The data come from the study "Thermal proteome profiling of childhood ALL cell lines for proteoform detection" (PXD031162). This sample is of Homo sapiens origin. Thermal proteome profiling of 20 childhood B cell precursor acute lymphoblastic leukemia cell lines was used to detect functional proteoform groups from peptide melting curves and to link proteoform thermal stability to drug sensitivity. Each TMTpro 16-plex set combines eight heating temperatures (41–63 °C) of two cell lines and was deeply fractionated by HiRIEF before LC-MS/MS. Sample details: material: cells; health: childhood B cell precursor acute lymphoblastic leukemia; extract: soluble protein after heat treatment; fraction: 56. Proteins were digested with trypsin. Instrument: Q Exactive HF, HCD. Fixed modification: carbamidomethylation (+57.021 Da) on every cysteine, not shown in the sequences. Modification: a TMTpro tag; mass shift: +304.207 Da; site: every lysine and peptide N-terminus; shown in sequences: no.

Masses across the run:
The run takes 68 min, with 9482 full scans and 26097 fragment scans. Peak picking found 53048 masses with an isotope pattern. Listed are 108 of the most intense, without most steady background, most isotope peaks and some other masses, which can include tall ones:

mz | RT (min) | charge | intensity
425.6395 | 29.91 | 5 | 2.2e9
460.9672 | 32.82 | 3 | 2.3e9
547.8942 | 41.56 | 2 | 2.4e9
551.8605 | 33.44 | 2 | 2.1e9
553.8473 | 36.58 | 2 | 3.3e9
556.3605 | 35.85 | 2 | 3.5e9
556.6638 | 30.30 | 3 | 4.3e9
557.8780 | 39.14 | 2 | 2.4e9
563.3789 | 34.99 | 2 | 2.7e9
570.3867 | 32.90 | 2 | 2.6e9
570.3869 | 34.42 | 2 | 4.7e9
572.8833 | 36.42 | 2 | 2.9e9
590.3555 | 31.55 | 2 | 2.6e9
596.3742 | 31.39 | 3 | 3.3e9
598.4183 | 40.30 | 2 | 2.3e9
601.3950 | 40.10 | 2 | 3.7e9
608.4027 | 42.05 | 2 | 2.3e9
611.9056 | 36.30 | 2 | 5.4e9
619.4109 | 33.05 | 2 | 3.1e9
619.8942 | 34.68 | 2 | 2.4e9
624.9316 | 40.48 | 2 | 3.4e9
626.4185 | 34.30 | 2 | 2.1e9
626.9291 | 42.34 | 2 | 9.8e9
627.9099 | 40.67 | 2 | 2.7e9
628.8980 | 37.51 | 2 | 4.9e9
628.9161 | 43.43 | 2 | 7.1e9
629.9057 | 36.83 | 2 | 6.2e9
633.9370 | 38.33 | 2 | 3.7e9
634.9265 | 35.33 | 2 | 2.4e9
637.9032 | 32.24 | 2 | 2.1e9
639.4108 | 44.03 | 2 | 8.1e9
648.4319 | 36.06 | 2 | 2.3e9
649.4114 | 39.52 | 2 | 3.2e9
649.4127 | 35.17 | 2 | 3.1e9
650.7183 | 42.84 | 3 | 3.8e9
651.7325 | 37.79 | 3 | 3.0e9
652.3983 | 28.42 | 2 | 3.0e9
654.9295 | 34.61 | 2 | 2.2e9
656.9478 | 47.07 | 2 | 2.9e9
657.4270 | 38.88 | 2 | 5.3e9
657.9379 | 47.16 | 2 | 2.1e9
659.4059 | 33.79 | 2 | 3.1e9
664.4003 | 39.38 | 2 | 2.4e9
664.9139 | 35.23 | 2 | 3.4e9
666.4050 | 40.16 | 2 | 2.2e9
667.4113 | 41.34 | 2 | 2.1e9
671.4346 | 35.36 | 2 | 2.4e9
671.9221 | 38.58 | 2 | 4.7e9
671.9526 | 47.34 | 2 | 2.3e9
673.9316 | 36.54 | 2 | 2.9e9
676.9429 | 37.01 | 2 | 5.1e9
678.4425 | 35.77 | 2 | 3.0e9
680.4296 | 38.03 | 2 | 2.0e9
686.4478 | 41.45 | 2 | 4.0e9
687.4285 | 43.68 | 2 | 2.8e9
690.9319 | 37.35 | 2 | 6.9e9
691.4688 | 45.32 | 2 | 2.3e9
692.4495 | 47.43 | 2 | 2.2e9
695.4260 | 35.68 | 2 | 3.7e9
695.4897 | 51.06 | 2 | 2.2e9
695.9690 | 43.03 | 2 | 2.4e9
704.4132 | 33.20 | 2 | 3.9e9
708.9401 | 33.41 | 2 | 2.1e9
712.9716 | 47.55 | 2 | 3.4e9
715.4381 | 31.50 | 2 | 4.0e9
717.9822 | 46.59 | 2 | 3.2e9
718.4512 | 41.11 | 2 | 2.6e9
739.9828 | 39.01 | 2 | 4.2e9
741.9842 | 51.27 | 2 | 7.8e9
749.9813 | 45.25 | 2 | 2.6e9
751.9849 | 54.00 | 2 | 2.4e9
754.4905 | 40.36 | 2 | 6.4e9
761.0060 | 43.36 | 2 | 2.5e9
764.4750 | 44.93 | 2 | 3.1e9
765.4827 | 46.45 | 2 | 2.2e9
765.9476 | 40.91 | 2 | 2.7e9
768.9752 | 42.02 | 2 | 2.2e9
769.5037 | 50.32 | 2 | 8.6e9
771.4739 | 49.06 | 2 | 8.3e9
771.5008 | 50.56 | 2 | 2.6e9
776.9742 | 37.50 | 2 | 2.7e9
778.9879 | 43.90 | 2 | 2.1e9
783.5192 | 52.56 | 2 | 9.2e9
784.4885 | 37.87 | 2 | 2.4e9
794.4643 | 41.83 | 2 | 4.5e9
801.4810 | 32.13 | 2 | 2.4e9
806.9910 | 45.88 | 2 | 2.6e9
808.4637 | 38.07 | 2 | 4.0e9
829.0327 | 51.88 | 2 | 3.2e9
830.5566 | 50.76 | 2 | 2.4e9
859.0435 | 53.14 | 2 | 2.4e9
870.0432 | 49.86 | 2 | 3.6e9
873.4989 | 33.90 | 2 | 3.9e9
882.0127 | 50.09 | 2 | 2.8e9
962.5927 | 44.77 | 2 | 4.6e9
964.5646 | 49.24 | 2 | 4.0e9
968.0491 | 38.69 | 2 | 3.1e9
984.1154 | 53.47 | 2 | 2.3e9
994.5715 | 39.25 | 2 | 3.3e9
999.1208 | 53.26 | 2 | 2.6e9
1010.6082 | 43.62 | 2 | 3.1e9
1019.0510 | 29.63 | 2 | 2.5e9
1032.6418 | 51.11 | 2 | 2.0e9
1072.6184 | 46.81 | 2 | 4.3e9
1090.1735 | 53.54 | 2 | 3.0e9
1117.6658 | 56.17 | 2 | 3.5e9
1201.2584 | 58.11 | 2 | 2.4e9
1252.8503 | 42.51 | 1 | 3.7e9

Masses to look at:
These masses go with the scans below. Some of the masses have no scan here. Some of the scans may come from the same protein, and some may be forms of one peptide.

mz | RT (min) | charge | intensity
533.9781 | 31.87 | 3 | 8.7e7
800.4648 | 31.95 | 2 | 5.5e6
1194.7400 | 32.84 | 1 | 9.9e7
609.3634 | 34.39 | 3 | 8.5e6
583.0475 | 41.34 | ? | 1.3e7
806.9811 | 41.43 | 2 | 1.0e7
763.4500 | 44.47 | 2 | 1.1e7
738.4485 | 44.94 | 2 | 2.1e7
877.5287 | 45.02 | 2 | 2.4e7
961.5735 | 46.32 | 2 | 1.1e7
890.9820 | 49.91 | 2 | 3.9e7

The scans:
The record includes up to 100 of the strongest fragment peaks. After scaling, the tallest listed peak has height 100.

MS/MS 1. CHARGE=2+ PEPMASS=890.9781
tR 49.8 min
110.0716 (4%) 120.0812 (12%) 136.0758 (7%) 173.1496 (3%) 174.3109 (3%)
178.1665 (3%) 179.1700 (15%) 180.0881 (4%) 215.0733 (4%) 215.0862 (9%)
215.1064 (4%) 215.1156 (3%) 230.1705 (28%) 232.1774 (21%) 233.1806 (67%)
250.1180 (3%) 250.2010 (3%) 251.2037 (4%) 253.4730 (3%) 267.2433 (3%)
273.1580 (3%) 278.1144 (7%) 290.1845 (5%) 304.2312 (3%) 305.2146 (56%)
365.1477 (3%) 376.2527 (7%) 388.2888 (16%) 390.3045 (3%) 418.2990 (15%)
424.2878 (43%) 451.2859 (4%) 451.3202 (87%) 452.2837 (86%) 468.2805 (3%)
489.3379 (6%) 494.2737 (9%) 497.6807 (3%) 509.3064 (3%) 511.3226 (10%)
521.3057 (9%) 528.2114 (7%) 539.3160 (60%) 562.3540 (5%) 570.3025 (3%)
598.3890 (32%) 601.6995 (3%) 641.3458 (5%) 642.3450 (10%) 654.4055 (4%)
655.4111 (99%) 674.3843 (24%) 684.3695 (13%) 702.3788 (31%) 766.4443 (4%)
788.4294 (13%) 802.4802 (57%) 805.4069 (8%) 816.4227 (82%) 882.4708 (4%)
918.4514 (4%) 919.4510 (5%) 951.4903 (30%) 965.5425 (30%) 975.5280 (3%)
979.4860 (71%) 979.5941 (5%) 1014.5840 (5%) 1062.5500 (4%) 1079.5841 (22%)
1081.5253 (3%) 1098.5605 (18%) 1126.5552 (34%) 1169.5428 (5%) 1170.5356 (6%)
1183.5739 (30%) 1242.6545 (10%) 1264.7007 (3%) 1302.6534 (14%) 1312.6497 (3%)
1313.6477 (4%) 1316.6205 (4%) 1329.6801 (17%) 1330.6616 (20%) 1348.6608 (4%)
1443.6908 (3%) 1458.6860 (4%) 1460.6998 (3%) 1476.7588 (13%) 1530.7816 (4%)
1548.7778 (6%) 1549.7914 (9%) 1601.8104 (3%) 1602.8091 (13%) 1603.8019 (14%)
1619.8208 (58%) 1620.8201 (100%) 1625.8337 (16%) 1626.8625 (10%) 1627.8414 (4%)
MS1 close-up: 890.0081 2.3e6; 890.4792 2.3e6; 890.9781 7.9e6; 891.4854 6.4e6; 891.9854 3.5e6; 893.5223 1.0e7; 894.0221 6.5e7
Candidate peptides:
1. FSYNYFGFK [good]
Fragment ions:
- y1, 451.32
- y2, 598.39
- y3, 655.41
- y4, 802.48
- y5, 965.54
- y6, 1079.58
- y7, 1242.65
- y8, 1329.68
- b1, 452.28
- b2, 539.32
- b3, 702.38
- b4, 816.42
- b5, 979.49
- b6, 1126.56
- b7, 1183.57
- y6-NH3, 1062.55
- b2-H2O, 521.31
- b3-H2O, 684.37
- a1, 424.29
- a2, 511.32
- a3, 674.38
- a4, 788.43
- a5, 951.49
- a6, 1098.56
- precursor-NH3++, 882.47
- internal-YN-CO, 250.12
- internal-YN, 278.11
- internal-SYN, 365.15
- internal-SYNY, 528.21
- immonium F, 120.08
- immonium Y, 136.08
- intact tag, 305.21

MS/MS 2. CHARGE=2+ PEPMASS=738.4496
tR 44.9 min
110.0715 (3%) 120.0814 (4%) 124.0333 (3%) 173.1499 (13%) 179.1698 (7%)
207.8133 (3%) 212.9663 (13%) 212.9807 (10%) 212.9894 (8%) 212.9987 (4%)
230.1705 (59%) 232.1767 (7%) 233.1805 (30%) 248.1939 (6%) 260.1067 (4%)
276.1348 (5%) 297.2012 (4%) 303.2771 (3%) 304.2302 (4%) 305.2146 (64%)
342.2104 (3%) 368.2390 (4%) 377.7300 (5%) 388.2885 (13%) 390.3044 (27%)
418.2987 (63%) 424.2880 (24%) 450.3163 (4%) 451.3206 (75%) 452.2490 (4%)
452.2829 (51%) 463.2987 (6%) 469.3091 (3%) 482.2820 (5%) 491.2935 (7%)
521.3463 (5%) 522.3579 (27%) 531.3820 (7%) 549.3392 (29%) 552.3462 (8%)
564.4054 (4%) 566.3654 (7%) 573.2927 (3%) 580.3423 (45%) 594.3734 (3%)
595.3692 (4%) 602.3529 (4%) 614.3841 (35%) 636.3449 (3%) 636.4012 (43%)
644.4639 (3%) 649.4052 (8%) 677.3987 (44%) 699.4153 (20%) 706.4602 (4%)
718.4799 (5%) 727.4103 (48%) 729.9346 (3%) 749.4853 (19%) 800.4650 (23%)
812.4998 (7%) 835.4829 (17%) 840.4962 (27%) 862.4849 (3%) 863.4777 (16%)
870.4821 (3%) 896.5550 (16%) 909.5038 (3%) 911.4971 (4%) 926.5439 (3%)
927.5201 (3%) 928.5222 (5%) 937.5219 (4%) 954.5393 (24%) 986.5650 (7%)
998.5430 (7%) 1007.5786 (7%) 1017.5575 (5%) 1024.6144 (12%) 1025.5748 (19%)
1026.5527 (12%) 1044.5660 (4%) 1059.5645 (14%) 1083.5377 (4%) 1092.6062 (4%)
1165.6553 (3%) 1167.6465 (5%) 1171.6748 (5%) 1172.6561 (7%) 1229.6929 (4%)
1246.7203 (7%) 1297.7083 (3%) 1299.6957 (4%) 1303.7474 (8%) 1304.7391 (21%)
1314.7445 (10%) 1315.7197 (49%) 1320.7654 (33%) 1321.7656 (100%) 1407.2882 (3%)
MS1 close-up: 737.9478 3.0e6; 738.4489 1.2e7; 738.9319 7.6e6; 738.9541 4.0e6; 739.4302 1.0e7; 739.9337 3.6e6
Candidate peptides:
1. FQFLNAK [firm]
Fragment ions:
- y1, 451.32
- y2, 522.36
- y3, 636.40
- y4, 749.49
- y5, 896.56
- y6, 1024.61
- b1, 452.28
- b2, 580.34
- b3, 727.41
- b4, 840.50
- b5, 954.54
- b6, 1025.57
- a1, 424.29
- a2, 552.35
- a3, 699.42
- a4, 812.50
- a5, 926.54
- precursor-NH3++, 729.93
- immonium F, 120.08
- intact tag, 305.21

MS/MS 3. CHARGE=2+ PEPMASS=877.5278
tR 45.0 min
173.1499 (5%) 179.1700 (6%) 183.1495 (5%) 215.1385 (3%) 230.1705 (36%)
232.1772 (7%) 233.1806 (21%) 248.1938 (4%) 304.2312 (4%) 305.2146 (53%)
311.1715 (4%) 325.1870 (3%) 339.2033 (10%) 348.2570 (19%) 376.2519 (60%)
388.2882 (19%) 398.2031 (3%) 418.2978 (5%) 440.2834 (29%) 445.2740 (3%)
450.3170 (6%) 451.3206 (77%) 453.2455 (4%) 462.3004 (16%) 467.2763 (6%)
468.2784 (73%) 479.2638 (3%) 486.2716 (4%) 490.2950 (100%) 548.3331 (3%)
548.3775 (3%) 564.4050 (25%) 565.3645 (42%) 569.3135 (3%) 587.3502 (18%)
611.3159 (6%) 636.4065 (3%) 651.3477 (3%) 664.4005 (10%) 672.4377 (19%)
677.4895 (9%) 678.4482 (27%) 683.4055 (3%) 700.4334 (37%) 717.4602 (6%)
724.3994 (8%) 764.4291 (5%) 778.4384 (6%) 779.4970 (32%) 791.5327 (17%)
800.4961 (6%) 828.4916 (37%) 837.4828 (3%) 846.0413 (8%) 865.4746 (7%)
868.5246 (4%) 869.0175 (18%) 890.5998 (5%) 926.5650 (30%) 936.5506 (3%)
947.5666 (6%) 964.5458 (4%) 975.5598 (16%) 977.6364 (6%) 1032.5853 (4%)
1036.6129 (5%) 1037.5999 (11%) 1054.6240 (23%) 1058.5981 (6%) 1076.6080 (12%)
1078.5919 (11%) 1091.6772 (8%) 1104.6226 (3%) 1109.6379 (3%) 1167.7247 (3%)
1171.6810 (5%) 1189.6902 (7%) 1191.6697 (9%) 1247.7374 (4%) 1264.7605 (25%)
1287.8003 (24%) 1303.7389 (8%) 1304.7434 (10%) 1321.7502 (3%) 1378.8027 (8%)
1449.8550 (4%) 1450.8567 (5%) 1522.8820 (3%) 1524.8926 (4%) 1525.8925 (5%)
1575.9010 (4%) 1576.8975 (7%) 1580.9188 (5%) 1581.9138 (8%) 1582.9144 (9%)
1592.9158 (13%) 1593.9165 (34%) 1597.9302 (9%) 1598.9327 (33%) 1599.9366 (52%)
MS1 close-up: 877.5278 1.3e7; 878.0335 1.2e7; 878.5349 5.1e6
Candidate peptides:
1. ANPIQFTLNK [firm]
Fragment ions:
- y1, 451.32
- y2, 565.36
- y3, 678.45
- y4, 779.50
- y5, 926.57
- y6, 1054.62
- y8, 1264.76
- y9, 1378.80
- b1, 376.25
- b2, 490.30
- b3, 587.35
- b4, 700.43
- b5, 828.49
- b6, 975.56
- b7, 1076.61
- b8, 1189.69
- b9, 1303.74
- y2-NH3, 548.33
- y6-H2O, 1036.61
- y6-NH3, 1037.60
- y8-NH3, 1247.74
- b4-NH3, 683.41
- b7-H2O, 1058.60
- b8-H2O, 1171.68
- a1, 348.26
- a2, 462.30
- a4, 672.44
- a5, 800.50
- a6, 947.57
- precursor-H2O++, 868.52
- precursor-NH3++, 869.02
- internal-TL, 215.14
- internal-NPI, 325.19
- internal-PIQ, 339.20
- internal-NPIQ, 453.25
- internal-PIQF, 486.27
- intact tag, 305.21
- b9 isotope, 1304.74

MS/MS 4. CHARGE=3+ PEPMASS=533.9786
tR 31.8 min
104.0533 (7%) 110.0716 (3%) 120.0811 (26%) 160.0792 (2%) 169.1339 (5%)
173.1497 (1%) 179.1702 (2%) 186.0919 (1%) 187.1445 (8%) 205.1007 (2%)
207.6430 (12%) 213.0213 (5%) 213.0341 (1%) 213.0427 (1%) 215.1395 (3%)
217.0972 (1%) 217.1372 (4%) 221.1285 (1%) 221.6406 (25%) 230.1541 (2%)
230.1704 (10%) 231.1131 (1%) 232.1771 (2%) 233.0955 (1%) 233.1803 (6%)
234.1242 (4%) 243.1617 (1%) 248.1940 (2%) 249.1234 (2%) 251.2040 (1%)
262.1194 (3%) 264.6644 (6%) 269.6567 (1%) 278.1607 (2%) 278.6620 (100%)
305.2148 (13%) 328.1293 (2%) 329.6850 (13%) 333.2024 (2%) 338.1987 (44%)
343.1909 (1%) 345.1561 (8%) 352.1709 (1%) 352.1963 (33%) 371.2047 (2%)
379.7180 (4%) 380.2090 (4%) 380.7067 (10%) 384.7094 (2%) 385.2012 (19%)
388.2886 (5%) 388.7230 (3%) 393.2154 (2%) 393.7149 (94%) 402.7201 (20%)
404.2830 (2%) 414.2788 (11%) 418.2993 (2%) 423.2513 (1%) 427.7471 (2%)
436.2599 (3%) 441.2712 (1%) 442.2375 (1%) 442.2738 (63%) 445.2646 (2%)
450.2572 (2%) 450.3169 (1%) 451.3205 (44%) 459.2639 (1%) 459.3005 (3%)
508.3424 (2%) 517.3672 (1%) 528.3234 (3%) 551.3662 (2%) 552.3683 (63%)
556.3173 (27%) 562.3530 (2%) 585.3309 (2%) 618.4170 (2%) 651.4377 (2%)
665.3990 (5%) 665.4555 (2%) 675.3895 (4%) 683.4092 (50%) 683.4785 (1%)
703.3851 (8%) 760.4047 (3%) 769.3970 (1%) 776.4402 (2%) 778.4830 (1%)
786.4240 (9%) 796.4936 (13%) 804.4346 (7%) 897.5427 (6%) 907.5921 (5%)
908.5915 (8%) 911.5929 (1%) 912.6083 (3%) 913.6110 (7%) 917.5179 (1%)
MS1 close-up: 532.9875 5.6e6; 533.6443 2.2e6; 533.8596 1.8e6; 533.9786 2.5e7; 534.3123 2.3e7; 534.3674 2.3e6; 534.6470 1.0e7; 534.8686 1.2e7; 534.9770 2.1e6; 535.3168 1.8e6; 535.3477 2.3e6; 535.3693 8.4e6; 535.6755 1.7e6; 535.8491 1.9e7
Candidate peptides:
1. HNFTIMTK [firm]
Fragment ions:
- y1, 451.32
- y2, 552.37
- y3, 683.41
- y4, 796.49
- y5, 897.54
- b1, 442.27
- b1++, 221.64
- b2, 556.32
- b2++, 278.66
- b3, 703.39
- b3++, 352.20
- b4, 804.43
- b4++, 402.72
- b5, 917.52
- b5++, 459.26
- y3-H2O, 665.40
- y3-H2O++, 333.20
- y4-H2O, 778.48
- b2-H2O++, 269.66
- b3-H2O++, 343.19
- b4-H2O, 786.42
- b4-H2O++, 393.71
- b5-H2O++, 450.26
- a1, 414.28
- a2, 528.32
- a3, 675.39
- a4, 776.44
- internal-TI-CO, 187.14
- internal-MT-CO, 205.10
- internal-TI, 215.14
- internal-FT-CO, 221.13
- internal-FT-H2O, 231.11
- internal-MT, 233.10
- internal-NF-CO, 234.12
- internal-FT, 249.12
- internal-NF, 262.12
- immonium M, 104.05
- immonium H, 110.07
- immonium F, 120.08
- intact tag, 305.21

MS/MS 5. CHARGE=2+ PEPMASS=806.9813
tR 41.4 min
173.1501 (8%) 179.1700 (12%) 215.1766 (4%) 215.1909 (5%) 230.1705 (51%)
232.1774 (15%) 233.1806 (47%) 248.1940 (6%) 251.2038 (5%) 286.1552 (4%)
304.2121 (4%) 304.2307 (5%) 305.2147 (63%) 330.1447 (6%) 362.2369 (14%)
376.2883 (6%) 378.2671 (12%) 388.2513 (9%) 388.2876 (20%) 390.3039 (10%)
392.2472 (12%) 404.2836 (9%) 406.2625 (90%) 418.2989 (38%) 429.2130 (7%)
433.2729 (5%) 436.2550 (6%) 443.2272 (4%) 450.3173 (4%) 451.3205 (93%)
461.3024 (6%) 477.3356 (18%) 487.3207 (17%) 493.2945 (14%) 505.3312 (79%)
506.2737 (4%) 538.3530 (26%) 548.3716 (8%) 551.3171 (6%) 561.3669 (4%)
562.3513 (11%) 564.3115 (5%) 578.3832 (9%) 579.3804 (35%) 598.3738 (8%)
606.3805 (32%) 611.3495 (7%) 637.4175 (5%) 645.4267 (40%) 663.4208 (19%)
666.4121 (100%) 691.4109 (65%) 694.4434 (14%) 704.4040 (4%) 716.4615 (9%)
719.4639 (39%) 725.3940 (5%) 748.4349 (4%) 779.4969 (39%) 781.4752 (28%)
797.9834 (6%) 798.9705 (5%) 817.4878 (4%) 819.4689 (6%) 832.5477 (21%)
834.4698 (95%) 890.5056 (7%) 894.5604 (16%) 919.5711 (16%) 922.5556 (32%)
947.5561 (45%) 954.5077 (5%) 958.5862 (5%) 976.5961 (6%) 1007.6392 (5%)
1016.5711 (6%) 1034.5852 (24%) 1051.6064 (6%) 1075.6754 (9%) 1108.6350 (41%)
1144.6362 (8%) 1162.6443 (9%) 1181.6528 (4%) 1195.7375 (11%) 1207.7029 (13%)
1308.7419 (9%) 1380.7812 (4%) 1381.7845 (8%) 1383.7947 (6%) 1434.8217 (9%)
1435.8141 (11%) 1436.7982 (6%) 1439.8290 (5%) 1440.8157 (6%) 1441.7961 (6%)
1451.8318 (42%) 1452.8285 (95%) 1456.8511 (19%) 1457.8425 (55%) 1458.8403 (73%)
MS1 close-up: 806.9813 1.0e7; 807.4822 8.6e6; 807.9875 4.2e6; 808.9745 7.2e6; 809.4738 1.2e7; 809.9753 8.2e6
Candidate peptides:
1. TVWE[+14.0157]ISQK [good]
Fragment ions:
- y1, 451.32
- y2, 579.38
- y3, 666.41
- y4, 779.50
- y5, 922.56
- y6, 1108.64
- y7, 1207.70
- b1, 406.26
- b2, 505.33
- b3, 691.41
- b4, 834.47
- b5, 947.56
- b6, 1034.59
- b7, 1162.64
- y2-H2O, 561.37
- y2-NH3, 562.35
- b2-H2O, 487.32
- b6-H2O, 1016.57
- b7-H2O, 1144.64
- a1, 378.27
- a2, 477.34
- a3, 663.42
- precursor-H2O++, 797.98
- internal-VW, 286.16
- internal-WE[+14.0157], 330.14
- internal-VWE[+14.0157], 429.21
- internal-WE[+14.0157]I, 443.23
- intact tag, 305.21

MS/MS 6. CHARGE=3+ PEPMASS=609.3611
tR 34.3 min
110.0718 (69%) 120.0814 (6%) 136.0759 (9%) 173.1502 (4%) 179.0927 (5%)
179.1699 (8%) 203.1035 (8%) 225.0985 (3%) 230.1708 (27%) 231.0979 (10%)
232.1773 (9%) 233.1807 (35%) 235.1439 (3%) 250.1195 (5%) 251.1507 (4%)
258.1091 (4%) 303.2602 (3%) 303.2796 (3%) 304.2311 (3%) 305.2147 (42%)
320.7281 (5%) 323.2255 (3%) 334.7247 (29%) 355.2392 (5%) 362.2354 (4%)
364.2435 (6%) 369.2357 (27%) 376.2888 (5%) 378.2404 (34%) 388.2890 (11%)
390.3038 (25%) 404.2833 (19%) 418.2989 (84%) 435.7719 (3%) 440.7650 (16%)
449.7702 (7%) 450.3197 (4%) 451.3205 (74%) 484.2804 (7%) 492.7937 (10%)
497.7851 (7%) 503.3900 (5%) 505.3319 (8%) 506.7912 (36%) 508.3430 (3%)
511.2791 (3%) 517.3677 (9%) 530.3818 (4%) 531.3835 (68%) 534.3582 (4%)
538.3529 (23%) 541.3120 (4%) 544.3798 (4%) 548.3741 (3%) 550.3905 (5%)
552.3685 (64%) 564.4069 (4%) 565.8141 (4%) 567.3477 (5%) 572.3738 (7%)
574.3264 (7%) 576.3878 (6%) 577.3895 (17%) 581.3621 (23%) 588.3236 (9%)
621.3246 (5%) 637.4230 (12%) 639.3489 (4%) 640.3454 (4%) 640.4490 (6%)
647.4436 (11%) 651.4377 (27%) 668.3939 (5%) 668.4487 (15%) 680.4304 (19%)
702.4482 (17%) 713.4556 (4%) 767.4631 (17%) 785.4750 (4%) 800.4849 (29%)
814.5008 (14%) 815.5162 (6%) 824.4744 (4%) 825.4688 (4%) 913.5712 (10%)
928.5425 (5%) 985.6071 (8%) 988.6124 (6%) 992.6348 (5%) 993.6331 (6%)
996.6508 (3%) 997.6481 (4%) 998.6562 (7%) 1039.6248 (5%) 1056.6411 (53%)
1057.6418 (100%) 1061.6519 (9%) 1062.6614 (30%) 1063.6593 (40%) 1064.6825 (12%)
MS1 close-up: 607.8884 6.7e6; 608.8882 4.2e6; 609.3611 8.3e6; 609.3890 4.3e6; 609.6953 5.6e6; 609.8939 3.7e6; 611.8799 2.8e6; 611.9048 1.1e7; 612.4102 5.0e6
Candidate peptides:
1. LLHSE[+14.0157]NYVTK [good]
Fragment ions:
- y1, 451.32
- y2, 552.37
- y3, 651.44
- y4, 814.50
- y5, 928.54
- b1, 418.30
- b2, 531.38
- b3, 668.45
- b3++, 334.72
- b4++, 378.24
- b5++, 449.77
- b6++, 506.79
- b7++, 588.32
- y2-H2O, 534.36
- y8-H2O++, 639.35
- b4-H2O++, 369.24
- b5-H2O++, 440.77
- b6-H2O++, 497.79
- a1, 390.30
- a2, 503.39
- a3, 640.45
- internal-SE[+14.0157]-CO, 203.10
- internal-HS, 225.10
- internal-SE[+14.0157], 231.10
- internal-LH, 251.15
- internal-E[+14.0157]N, 258.11
- immonium H, 110.07
- immonium Y, 136.08
- intact tag, 305.21

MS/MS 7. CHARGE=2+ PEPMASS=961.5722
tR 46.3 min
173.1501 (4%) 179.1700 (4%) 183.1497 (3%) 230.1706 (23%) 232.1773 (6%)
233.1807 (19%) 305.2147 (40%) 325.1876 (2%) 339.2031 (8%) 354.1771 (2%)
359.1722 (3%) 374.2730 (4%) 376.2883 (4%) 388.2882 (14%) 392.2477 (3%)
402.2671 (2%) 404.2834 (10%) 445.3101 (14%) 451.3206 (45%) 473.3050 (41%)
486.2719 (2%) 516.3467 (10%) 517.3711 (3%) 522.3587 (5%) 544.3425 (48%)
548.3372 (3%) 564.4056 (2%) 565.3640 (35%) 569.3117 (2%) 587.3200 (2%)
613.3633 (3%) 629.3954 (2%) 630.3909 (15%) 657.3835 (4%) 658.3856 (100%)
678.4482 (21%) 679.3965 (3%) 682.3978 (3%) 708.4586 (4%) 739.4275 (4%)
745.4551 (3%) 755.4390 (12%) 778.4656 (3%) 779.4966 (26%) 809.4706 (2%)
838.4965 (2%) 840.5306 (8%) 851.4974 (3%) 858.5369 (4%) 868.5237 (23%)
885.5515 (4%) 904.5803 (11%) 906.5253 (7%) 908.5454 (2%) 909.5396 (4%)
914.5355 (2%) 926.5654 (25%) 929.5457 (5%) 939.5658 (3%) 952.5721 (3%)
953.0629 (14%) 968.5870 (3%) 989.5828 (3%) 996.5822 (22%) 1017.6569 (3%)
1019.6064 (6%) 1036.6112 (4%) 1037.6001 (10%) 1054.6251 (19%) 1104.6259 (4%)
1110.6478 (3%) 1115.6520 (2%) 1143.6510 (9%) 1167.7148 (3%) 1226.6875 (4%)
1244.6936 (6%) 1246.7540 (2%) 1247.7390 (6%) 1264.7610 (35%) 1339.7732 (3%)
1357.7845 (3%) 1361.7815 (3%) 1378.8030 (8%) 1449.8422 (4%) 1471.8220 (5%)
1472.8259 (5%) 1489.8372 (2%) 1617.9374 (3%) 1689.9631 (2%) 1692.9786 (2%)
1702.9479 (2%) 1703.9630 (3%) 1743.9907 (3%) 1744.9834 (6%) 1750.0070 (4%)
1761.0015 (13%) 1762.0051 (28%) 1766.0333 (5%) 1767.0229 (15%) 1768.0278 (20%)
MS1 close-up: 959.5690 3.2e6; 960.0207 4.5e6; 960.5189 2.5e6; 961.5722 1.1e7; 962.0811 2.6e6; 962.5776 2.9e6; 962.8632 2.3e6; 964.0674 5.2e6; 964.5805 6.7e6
Relative to scan 3, the neutral mass is about 168.09 Da heavier. Recurring here: that scan's y1, y2, y3, y4, y5, y6, y8 and y9. Moved by the same mass: scan 3's b1 to 544.34 (b3 here), b2 to 658.39 (b4 here), b3 to 755.44 (b5 here), b4 to 868.52 (b6 here), b5 to 996.58 (b7 here).
Candidate peptides:
1. PAANPIQFTLNK [firm]
Fragment ions:
- y1, 451.32
- y2, 565.36
- y3, 678.45
- y4, 779.50
- y5, 926.57
- y6, 1054.63
- y7, 1167.71
- y8, 1264.76
- y9, 1378.80
- y10, 1449.84
- b1, 402.27
- b2, 473.31
- b3, 544.34
- b4, 658.39
- b5, 755.44
- b6, 868.52
- b7, 996.58
- b8, 1143.65
- b9, 1244.69
- b10, 1357.78
- b11, 1471.82
- y2-NH3, 548.34
- y5-NH3, 909.54
- y6-H2O, 1036.61
- y6-NH3, 1037.60
- y8-H2O, 1246.75
- y8-NH3, 1247.74
- y9-NH3, 1361.78
- b6-NH3, 851.50
- b9-H2O, 1226.69
- b10-H2O, 1339.77
- a1, 374.27
- a2, 445.31
- a3, 516.35
- a4, 630.39
- a6, 840.53
- a7, 968.59
- a8, 1115.65
- precursor-H2O++, 952.57
- precursor-NH3++, 953.06
- internal-NPI, 325.19
- internal-PIQ, 339.20
- internal-AANP, 354.18
- internal-PIQF, 486.27
- internal-PIQFT, 587.32
- intact tag, 305.21
- b11 isotope, 1472.83

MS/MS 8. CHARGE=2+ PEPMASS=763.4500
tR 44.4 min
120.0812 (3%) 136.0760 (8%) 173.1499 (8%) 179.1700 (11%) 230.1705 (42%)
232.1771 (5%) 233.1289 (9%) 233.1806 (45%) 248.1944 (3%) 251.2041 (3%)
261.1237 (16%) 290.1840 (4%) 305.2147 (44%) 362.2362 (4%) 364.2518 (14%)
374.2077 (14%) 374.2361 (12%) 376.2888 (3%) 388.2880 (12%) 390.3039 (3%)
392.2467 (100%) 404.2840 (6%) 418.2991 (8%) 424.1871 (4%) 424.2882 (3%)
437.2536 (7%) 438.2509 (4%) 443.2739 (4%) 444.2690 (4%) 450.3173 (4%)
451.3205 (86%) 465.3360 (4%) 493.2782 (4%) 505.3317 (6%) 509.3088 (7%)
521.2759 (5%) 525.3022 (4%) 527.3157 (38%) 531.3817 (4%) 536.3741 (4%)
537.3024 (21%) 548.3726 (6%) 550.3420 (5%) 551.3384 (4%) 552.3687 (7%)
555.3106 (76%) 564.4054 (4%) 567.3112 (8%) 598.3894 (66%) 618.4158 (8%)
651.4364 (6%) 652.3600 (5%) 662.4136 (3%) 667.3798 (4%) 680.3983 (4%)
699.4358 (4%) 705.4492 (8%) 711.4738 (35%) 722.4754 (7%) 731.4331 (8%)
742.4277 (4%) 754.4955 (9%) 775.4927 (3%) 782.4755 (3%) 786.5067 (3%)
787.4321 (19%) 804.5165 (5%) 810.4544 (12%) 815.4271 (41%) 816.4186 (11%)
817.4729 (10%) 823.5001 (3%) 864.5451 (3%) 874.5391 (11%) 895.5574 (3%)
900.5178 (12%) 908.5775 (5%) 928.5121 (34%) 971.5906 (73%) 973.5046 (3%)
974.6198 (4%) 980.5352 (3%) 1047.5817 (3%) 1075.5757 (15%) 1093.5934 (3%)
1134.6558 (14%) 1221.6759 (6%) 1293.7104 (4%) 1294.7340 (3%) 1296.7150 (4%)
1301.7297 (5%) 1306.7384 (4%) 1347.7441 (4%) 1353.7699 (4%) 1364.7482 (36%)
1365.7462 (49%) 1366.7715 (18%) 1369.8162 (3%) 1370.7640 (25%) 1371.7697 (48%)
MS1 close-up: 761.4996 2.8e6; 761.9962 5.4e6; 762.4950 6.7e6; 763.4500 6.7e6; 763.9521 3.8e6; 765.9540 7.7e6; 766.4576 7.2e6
Candidate peptides:
1. SYPYLFK [firm]
Fragment ions:
- y1, 451.32
- y2, 598.39
- y3, 711.47
- y4, 874.54
- y5, 971.59
- y6, 1134.66
- b1, 392.25
- b2, 555.31
- b3, 652.36
- b4, 815.43
- b5, 928.51
- b6, 1075.58
- b2-H2O, 537.30
- a1, 364.25
- a2, 527.32
- a4, 787.43
- a5, 900.52
- a6, 1047.58
- internal-YP-CO, 233.13
- internal-YP, 261.12
- internal-PYL, 374.21
- internal-YPY, 424.19
- internal-PYLF, 521.28
- immonium F, 120.08
- immonium Y, 136.08
- intact tag, 305.21

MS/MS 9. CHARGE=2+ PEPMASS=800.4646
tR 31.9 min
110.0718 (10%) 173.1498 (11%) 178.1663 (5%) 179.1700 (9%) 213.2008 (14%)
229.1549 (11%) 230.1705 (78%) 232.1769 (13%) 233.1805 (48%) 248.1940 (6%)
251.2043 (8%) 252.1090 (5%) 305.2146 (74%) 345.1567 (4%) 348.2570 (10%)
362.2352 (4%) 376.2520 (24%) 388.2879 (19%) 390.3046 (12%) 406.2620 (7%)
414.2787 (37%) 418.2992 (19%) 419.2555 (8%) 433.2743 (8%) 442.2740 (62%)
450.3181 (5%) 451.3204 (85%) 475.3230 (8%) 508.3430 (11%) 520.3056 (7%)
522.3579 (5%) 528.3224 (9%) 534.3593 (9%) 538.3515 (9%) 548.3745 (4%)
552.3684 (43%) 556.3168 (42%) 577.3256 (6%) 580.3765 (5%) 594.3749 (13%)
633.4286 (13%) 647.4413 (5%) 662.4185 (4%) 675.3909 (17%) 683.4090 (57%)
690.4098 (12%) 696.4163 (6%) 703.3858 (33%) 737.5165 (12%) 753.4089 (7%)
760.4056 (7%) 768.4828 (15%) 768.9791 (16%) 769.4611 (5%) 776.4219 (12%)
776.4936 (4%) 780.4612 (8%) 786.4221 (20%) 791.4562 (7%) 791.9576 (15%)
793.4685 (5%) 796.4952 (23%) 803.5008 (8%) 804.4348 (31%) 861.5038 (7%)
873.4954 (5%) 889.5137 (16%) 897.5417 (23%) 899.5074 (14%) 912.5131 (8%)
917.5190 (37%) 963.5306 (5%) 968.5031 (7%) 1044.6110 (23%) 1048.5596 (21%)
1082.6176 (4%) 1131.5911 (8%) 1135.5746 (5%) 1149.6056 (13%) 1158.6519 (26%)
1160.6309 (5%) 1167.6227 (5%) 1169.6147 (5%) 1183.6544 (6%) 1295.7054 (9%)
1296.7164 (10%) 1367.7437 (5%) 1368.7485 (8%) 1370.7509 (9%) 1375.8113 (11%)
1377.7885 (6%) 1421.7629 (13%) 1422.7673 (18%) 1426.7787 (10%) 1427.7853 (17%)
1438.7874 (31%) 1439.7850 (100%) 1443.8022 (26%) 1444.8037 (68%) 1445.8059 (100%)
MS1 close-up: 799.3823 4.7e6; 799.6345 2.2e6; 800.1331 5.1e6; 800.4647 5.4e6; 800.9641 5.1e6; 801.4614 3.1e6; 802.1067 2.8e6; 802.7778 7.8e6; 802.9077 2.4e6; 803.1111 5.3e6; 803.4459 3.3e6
Same neutral mass as scan 4, in a different charge state and at about the same time. Recurring here: that scan's b3, b4, b5, y1, y2, y3, y4 and y5.
Candidate peptides:
1. HNFTIMTK [firm]
Fragment ions:
- y1, 451.32
- y2, 552.37
- y3, 683.41
- y4, 796.50
- y5, 897.54
- y6, 1044.61
- y7, 1158.65
- b1, 442.27
- b2, 556.32
- b3, 703.39
- b4, 804.43
- b5, 917.52
- b6, 1048.56
- b7, 1149.61
- y2-H2O, 534.36
- b4-H2O, 786.42
- b5-H2O, 899.51
- b7-H2O, 1131.59
- a1, 414.28
- a2, 528.32
- a3, 675.39
- precursor-H2O++, 791.46
- precursor-NH3++, 791.96
- immonium H, 110.07
- intact tag, 305.21

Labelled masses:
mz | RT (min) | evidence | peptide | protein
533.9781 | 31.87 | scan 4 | HNFTIMTK | CAB39
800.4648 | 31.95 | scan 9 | HNFTIMTK | CAB39
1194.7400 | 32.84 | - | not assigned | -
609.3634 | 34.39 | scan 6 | LLHSE[+14.0157]NYVTK | CAB39
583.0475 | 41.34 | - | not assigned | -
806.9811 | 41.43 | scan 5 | TVWE[+14.0157]ISQK | RRM1
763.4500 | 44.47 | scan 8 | SYPYLFK | SMG1
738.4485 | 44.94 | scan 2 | FQFLNAK | RPL24
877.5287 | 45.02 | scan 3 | ANPIQFTLNK | RRM1
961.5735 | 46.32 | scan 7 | PAANPIQFTLNK | RRM1
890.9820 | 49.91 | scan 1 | FSYNYFGFK | RRM1

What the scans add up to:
- Scans 1, 3, 5 and 7: 4 peptides of Ribonucleoside-diphosphate reductase large subunit (RRM1, P23921). These scans cover residues 141-149, 682-689 and 743-754 of its 792 residues.
- Scans 4, 6 and 9: 2 peptides of Calcium-binding protein 39 (CAB39, Q9Y376). These scans cover residues 217-226 and 241-248 of its 341 residues.